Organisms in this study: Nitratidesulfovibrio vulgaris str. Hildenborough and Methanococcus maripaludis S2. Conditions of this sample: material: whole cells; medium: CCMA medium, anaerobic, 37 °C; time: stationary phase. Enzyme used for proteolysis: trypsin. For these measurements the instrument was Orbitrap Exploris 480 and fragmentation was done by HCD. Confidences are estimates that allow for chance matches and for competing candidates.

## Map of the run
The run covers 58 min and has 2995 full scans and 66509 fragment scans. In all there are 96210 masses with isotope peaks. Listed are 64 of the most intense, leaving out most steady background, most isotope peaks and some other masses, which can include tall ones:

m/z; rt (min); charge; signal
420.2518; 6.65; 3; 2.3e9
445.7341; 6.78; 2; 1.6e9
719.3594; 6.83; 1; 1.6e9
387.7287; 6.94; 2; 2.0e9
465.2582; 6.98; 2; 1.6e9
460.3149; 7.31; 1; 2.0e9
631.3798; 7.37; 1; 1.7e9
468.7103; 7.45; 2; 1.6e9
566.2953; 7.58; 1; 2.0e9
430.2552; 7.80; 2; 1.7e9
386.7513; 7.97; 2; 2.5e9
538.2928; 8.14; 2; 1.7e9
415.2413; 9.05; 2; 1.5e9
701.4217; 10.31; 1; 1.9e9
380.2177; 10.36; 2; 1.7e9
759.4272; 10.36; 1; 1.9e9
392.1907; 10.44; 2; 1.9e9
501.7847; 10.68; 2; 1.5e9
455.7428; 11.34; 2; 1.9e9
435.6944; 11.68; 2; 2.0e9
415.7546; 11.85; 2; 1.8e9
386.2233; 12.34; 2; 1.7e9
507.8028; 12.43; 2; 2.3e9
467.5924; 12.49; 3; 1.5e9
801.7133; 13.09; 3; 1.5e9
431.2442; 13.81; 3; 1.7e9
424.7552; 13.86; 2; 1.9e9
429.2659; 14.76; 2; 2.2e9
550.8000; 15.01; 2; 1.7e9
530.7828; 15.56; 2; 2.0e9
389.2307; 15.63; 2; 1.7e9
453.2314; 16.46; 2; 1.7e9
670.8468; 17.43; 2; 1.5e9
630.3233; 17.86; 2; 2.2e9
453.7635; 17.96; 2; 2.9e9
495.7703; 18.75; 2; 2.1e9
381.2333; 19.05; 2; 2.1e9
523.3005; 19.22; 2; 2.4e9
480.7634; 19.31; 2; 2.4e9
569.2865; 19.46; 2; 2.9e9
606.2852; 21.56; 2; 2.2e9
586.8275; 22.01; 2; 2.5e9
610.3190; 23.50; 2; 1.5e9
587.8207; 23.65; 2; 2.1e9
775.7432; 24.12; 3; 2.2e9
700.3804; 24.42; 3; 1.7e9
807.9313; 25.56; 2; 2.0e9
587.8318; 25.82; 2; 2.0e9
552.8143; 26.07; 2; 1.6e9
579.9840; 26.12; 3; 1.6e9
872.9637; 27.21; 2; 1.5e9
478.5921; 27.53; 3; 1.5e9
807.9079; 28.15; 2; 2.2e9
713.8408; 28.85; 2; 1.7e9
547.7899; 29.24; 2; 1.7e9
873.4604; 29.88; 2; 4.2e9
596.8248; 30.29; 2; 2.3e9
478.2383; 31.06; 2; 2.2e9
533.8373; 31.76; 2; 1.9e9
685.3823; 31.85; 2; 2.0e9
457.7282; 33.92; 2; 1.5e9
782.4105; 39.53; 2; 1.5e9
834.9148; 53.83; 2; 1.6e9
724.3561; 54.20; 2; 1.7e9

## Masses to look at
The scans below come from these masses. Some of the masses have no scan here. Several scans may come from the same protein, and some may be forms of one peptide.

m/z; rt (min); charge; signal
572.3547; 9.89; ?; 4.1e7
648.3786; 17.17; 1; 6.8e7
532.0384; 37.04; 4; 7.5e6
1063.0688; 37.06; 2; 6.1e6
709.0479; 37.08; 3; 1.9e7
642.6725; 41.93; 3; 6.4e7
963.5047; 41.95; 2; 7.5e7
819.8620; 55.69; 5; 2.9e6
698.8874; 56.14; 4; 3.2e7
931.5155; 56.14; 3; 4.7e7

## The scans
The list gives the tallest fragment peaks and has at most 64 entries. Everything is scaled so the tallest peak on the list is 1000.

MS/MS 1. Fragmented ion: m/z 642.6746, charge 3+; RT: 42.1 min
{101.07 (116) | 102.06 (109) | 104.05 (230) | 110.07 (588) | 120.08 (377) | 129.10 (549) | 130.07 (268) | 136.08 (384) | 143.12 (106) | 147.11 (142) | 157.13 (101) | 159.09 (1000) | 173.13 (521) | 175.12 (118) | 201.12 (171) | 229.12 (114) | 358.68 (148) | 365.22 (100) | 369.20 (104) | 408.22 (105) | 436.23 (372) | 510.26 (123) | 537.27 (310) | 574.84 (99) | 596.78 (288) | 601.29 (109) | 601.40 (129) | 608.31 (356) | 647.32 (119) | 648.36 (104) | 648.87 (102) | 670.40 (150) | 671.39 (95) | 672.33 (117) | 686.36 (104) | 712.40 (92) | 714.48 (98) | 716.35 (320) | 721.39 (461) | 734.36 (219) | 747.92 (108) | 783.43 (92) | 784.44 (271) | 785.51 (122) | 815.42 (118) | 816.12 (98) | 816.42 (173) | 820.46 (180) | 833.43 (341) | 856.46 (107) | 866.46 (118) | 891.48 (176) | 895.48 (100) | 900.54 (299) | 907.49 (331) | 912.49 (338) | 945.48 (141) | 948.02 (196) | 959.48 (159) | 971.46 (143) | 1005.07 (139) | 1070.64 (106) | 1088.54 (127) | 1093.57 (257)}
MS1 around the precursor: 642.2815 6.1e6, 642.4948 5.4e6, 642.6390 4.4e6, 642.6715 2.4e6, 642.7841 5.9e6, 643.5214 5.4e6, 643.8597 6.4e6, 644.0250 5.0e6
Annotated peaks:
mz,ion
147.11,y1
365.22,y3
537.27,y5
608.31,y6
721.39,y7
820.46,y8
907.49,y9
1093.57,y10
436.23,b4
647.32,b6
734.36,b7
833.43,b8
510.26,b9++
129.10,y1-H2O
716.35,b7-H2O
358.68,b7-H2O++
815.42,b8-H2O
408.22,b8-H2O++
1088.54,b10-H2O
686.36,b13-H2O++
110.07,immonium H
120.08,immonium F
159.09,immonium W
Assignment: HNALPNSVWSVLAGDAFK
Assignment confidence: 99%

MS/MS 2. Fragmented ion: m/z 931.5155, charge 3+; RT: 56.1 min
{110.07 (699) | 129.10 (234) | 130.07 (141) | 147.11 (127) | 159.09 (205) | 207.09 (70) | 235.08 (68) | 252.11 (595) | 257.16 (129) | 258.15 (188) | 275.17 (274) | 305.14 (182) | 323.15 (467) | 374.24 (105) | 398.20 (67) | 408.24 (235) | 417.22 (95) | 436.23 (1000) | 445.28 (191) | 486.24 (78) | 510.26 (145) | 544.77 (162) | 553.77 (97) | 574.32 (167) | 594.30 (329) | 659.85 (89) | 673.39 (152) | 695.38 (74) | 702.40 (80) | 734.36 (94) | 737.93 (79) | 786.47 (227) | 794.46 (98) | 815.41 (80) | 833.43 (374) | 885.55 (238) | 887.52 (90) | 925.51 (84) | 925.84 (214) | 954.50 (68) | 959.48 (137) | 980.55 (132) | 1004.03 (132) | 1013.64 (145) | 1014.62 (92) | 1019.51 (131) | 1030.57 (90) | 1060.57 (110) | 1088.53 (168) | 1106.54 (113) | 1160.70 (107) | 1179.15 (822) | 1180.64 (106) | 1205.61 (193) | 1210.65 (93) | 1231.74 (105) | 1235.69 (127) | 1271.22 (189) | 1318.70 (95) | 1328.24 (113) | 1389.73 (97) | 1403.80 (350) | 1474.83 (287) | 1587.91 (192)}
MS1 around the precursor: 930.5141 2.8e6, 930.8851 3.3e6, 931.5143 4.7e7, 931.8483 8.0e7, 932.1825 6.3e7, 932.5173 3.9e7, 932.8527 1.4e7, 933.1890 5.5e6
Relative to scan 1, this peptide measures about 866.52 Da heavier. Shared peaks include scan 1's b4, b7, b8, b9++ and y1. Shifted by that mass: that scan's y3 to 1231.74 (y11 here), y5 to 1403.80 (y13 here), y6 to 1474.83 (y14 here), y7 to 1587.91 (y15 here).
Annotated peaks:
mz,ion
147.11,y1
275.17,y2
374.24,y3
445.28,y4
574.32,y5
673.39,y6
786.47,y7
885.55,y8
1013.64,y9
1160.70,y10
1231.74,y11
1403.80,y13
702.40,y13++
1474.83,y14
737.93,y14++
1587.91,y15
794.46,y15++
887.52,y17++
980.55,y18++
1179.15,y22++
1235.69,y23++
1271.22,y24++
1328.24,y25++
252.11,b2
323.15,b3
436.23,b4
734.36,b7
833.43,b8
417.22,b8++
1019.51,b9
510.26,b9++
1106.54,b10
553.77,b10++
1205.61,b11
1318.70,b12
659.85,b12++
1389.73,b13
695.38,b13++
954.50,b18++
1004.03,b19++
1060.57,b20++
129.10,y1-H2O
257.16,y2-H2O
258.15,y2-NH3
235.08,b2-NH3
305.14,b3-H2O
815.41,b8-H2O
1088.53,b10-H2O
544.77,b10-H2O++
594.30,b11-H2O++
408.24,a4
925.51,precursor-H2O+++
925.84,precursor-NH3+++
398.20,internal-PNSV
110.07,immonium H
159.09,immonium W
Assignment: HNALPNSVWSVLAGDAFKVIVEAVQK
Assignment confidence: 99%

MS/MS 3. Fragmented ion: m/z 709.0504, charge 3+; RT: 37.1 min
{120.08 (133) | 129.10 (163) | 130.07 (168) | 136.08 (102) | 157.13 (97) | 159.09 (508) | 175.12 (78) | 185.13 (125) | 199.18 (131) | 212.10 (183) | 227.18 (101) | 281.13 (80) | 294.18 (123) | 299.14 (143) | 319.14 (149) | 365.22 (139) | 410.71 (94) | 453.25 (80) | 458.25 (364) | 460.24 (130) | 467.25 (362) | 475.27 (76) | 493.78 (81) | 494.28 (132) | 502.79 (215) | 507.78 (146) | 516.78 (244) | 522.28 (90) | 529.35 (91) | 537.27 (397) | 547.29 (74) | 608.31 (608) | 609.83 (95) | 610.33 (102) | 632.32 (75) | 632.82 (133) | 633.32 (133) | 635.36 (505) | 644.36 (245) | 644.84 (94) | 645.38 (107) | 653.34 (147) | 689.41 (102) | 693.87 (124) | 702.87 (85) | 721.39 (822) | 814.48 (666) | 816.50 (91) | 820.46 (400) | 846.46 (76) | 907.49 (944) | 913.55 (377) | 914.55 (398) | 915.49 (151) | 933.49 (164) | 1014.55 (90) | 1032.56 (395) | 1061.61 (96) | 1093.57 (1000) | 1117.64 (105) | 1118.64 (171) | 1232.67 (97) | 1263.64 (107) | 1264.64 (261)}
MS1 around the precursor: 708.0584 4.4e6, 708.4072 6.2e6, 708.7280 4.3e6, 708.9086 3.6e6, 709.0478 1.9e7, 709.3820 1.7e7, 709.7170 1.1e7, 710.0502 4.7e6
Against scan 1, the neutral mass is about 199.13 Da heavier. Shared peaks include that scan's y3, y5, y6, y7, y8, y9 and y10. Moved by the same mass, divided by the ion's charge: that scan's b4 to 635.36 (b6 here), b6 to 846.46 (b8 here), b7 to 933.49 (b9 here), b8 to 1032.56 (b10 here), b9++ to 609.83 (b11++ here).
Annotated peaks:
mz,ion
294.18,y2
365.22,y3
537.27,y5
608.31,y6
721.39,y7
820.46,y8
907.49,y9
1093.57,y10
547.29,y10++
522.28,b5
635.36,b6
846.46,b8
933.49,b9
467.25,b9++
1032.56,b10
516.78,b10++
609.83,b11++
653.34,b12++
702.87,b13++
129.10,y1-H2O
458.25,b9-H2O++
1014.55,b10-H2O
507.78,b10-H2O++
693.87,b13-H2O++
157.13,internal-AL-CO
185.13,internal-AL
212.10,internal-PN
281.13,internal-PNS-H2O
299.14,internal-PNS
120.08,immonium F
159.09,immonium W
610.33,b11++ iso1
Assignment: AKHNALPNSVWSVLAGDAFK
Assignment confidence: 99%

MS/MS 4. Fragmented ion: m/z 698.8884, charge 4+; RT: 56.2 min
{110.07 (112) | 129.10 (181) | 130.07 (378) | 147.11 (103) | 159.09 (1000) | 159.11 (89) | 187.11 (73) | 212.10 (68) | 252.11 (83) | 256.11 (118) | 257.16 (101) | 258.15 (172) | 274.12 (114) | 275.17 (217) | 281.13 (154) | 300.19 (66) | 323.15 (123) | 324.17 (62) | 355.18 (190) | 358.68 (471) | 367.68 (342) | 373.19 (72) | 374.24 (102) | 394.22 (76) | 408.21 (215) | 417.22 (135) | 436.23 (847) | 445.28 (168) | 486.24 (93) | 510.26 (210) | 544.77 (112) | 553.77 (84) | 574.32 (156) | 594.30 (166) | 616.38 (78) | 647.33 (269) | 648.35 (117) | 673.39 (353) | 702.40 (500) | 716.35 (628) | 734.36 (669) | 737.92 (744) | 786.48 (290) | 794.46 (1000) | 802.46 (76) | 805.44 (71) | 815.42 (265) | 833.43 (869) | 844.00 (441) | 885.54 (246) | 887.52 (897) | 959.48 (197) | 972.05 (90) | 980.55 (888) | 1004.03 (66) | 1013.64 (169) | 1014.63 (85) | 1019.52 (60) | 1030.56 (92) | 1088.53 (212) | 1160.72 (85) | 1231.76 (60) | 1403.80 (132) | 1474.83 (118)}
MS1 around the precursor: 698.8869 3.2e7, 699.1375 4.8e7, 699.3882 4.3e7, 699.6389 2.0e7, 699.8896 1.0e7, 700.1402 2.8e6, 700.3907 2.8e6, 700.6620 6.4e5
Same neutral mass as scan 2, at another charge and at about the same time. The peaks in common include scan 2's y10, y13, y13++, y14, y14++, y15++, y17++ and y18++.
Annotated peaks:
mz,ion
147.11,y1
275.17,y2
374.24,y3
445.28,y4
574.32,y5
673.39,y6
786.48,y7
885.54,y8
1013.64,y9
1160.72,y10
616.38,y11++
1403.80,y13
702.40,y13++
1474.83,y14
737.92,y14++
794.46,y15++
844.00,y16++
887.52,y17++
980.55,y18++
252.11,b2
323.15,b3
436.23,b4
647.33,b6
324.17,b6++
734.36,b7
367.68,b7++
833.43,b8
417.22,b8++
1019.52,b9
510.26,b9++
553.77,b10++
1004.03,b19++
129.10,y1-H2O
257.16,y2-H2O
258.15,y2-NH3
972.05,y18-NH3++
716.35,b7-H2O
358.68,b7-H2O++
815.42,b8-H2O
408.21,b8-H2O++
1088.53,b10-H2O
544.77,b10-H2O++
594.30,b11-H2O++
805.44,a8
159.11,internal-SV-CO
187.11,internal-SV
212.10,internal-PN
256.11,internal-WS-H2O
274.12,internal-WS
300.19,internal-SVL
355.18,internal-SVW-H2O
373.19,internal-SVW
110.07,immonium H
159.09,immonium W
Assignment: HNALPNSVWSVLAGDAFKVIVEAVQK
Assignment confidence: 99%

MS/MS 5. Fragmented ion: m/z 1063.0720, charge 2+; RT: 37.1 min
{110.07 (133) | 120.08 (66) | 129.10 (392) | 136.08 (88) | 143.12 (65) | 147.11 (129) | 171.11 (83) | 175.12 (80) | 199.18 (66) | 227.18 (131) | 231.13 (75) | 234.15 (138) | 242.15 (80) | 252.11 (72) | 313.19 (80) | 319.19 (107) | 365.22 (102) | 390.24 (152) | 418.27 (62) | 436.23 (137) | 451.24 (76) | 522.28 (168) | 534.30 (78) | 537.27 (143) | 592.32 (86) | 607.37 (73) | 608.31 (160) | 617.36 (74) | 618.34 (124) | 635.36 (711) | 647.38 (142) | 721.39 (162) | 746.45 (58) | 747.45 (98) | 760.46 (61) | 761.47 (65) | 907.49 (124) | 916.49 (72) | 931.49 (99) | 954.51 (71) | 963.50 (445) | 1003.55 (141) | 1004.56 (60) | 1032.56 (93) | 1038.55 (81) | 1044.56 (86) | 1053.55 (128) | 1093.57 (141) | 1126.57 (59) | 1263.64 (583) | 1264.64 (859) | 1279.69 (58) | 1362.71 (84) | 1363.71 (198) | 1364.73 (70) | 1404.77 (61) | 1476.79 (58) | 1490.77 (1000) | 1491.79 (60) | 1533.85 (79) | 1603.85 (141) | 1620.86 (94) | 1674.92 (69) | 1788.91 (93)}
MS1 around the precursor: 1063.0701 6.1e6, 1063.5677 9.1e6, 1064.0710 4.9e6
The same neutral mass as scan 3, at another charge and at about the same time. Shared peaks include scan 3's b6, b10, y3, y5, y6, y7, y9 and y10.
Annotated peaks:
mz,ion
147.11,y1
365.22,y3
537.27,y5
608.31,y6
721.39,y7
907.49,y9
1093.57,y10
1490.77,y14
1603.85,y15
963.50,y18++
451.24,b4
522.28,b5
635.36,b6
1032.56,b10
916.49,b18++
129.10,y1-H2O
319.19,b3-H2O
617.36,b6-H2O
618.34,b6-NH3
607.37,a6
1004.56,a10
242.15,internal-LAG
252.11,internal-HN
436.23,internal-HNAL
110.07,immonium H
120.08,immonium F
Assignment: AKHNALPNSVWSVLAGDAFK
Assignment confidence: 99%

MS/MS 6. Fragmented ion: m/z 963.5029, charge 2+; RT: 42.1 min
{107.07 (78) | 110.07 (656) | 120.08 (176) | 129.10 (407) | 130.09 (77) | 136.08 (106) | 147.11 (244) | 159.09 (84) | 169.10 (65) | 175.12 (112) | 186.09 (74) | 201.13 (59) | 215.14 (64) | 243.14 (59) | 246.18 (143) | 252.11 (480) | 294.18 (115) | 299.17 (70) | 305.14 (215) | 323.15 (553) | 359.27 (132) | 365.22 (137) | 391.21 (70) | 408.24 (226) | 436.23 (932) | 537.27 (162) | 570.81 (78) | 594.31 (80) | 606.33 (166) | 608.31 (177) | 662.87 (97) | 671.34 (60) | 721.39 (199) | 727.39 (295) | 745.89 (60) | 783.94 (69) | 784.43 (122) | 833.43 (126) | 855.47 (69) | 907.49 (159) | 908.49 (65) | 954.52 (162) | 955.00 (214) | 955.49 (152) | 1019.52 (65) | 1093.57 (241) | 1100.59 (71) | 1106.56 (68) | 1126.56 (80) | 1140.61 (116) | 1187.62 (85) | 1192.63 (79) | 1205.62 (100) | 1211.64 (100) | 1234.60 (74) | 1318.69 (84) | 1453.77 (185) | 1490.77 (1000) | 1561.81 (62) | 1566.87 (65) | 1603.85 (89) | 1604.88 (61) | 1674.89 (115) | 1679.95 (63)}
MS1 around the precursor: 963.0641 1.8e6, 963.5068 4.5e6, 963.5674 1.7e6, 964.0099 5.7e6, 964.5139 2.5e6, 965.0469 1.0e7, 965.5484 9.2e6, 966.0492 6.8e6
The same neutral mass as scan 1, at another charge and at about the same time. Recurring here: scan 1's b8, y1, y3, y5, y6, y7, y9 and y10.
Annotated peaks:
mz,ion
147.11,y1
294.18,y2
365.22,y3
537.27,y5
608.31,y6
721.39,y7
907.49,y9
1093.57,y10
1192.63,y11
1490.77,y14
745.89,y14++
1603.85,y15
1674.89,y16
252.11,b2
323.15,b3
436.23,b4
833.43,b8
1019.52,b9
1205.62,b11
1318.69,b12
129.10,y1-H2O
130.09,y1-NH3
305.14,b3-H2O
1187.62,b11-H2O
594.31,b11-H2O++
408.24,a4
955.00,precursor-NH3++
186.09,internal-NA
299.17,internal-NAL
110.07,immonium H
120.08,immonium F
159.09,immonium W
Assignment: HNALPNSVWSVLAGDAFK
Assignment confidence: 99%

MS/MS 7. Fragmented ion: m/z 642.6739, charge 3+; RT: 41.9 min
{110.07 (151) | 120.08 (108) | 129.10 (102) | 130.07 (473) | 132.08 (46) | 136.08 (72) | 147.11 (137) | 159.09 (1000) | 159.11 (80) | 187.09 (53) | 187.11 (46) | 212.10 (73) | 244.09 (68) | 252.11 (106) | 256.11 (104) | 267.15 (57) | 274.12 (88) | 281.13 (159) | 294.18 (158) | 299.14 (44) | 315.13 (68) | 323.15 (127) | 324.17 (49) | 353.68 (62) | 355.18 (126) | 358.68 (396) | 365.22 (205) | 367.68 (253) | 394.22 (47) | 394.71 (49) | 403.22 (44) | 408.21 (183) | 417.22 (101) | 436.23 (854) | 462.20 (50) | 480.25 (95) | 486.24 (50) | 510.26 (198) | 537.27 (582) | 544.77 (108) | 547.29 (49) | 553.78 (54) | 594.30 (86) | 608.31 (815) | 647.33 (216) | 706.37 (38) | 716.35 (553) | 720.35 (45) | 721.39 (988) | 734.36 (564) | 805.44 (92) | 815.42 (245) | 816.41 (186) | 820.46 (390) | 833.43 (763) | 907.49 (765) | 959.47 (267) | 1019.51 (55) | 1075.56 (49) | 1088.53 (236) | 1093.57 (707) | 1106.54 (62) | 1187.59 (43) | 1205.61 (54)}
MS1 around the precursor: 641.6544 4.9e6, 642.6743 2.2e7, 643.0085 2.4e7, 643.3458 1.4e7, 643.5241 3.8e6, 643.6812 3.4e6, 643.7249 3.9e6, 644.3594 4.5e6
The same precursor as scan 1 and at about the same time. Recurring here: that scan's y1, y3, y5, y6, y7, y8, y9 and y10.
Annotated peaks:
mz,ion
147.11,y1
294.18,y2
365.22,y3
480.25,y4
537.27,y5
608.31,y6
721.39,y7
820.46,y8
907.49,y9
1093.57,y10
547.29,y10++
252.11,b2
323.15,b3
436.23,b4
267.15,b5++
647.33,b6
324.17,b6++
734.36,b7
367.68,b7++
833.43,b8
417.22,b8++
1019.51,b9
510.26,b9++
1106.54,b10
553.78,b10++
1205.61,b11
129.10,y1-H2O
1075.56,y10-H2O
716.35,b7-H2O
358.68,b7-H2O++
815.42,b8-H2O
816.41,b8-NH3
408.21,b8-H2O++
1088.53,b10-H2O
544.77,b10-H2O++
1187.59,b11-H2O
594.30,b11-H2O++
706.37,a7
805.44,a8
159.11,internal-SV-CO
187.11,internal-SV
212.10,internal-PN
244.09,internal-AGD
256.11,internal-WS-H2O
274.12,internal-WS
281.13,internal-PNS-H2O
299.14,internal-PNS
315.13,internal-AGDA
110.07,immonium H
120.08,immonium F
159.09,immonium W
Assignment: HNALPNSVWSVLAGDAFK
Assignment confidence: 99%

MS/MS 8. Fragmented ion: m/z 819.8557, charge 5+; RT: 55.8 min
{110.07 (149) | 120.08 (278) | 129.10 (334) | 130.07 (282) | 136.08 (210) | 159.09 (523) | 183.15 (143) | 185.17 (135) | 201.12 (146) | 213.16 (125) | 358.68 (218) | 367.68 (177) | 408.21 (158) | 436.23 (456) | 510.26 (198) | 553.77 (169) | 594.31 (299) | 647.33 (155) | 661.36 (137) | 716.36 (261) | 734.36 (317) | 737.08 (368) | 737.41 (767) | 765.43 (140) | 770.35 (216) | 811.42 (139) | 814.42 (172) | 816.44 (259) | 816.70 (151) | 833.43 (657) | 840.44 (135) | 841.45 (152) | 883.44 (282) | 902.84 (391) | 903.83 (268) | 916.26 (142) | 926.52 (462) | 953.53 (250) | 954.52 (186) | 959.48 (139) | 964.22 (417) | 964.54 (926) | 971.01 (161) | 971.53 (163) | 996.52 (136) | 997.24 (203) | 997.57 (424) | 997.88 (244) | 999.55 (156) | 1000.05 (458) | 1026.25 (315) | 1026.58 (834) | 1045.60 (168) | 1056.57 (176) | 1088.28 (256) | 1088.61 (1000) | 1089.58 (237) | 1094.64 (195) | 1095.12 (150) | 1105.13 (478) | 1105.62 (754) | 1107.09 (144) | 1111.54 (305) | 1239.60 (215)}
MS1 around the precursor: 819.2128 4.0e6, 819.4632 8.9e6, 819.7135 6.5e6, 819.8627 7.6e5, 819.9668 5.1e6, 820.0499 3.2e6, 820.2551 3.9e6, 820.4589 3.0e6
Against scan 2, this peptide measures about 1302.72 Da heavier. Recurring here: scan 2's b4, b7, b8, b9++ and b10++.
Annotated peaks:
mz,ion
661.36,y14++
1094.64,y22++
902.84,y27+++
926.52,y28+++
964.22,y29+++
997.24,y30+++
1026.25,y31+++
1088.28,y32+++
436.23,b4
647.33,b6
734.36,b7
367.68,b7++
833.43,b8
510.26,b9++
553.77,b10++
129.10,y1-H2O
716.36,b7-H2O
358.68,b7-H2O++
408.21,b8-H2O++
594.31,b11-H2O++
816.44,precursor-NH3^5
110.07,immonium H
120.08,immonium F
136.08,immonium Y
159.09,immonium W
997.57,y30+++ iso1
1026.58,y31+++ iso1
Assignment: HNALPNSVWSVLAGDAFKVIVEAVQKGGKADGAGIATYLK
Assignment confidence: 90%

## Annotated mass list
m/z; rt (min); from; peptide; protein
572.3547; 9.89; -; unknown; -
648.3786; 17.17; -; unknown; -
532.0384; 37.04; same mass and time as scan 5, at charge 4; AKHNALPNSVWSVLAGDAFK; Amino acid ABC transporter, periplasmic-binding protein (Q72E67)
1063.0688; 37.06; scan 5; AKHNALPNSVWSVLAGDAFK; Amino acid ABC transporter, periplasmic-binding protein (Q72E67)
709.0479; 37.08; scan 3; AKHNALPNSVWSVLAGDAFK; Amino acid ABC transporter, periplasmic-binding protein (Q72E67)
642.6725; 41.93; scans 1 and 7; HNALPNSVWSVLAGDAFK; Amino acid ABC transporter, periplasmic-binding protein (Q72E67)
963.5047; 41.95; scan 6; HNALPNSVWSVLAGDAFK; Amino acid ABC transporter, periplasmic-binding protein (Q72E67)
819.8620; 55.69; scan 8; HNALPNSVWSVLAGDAFKVIVEAVQKGGKADGAGIATYLK; Amino acid ABC transporter, periplasmic-binding protein (Q72E67)
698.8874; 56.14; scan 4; HNALPNSVWSVLAGDAFKVIVEAVQK; Amino acid ABC transporter, periplasmic-binding protein (Q72E67)
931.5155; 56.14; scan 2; HNALPNSVWSVLAGDAFKVIVEAVQK; Amino acid ABC transporter, periplasmic-binding protein (Q72E67)

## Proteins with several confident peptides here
- Scans 1, 2, 3, 4, 5, 6, 7 and 8: 4 peptides of Amino acid ABC transporter, periplasmic-binding protein (DVU_0712, Q72E67, Nitratidesulfovibrio vulgaris). These scans cover residues 294-335 of its 376 residues.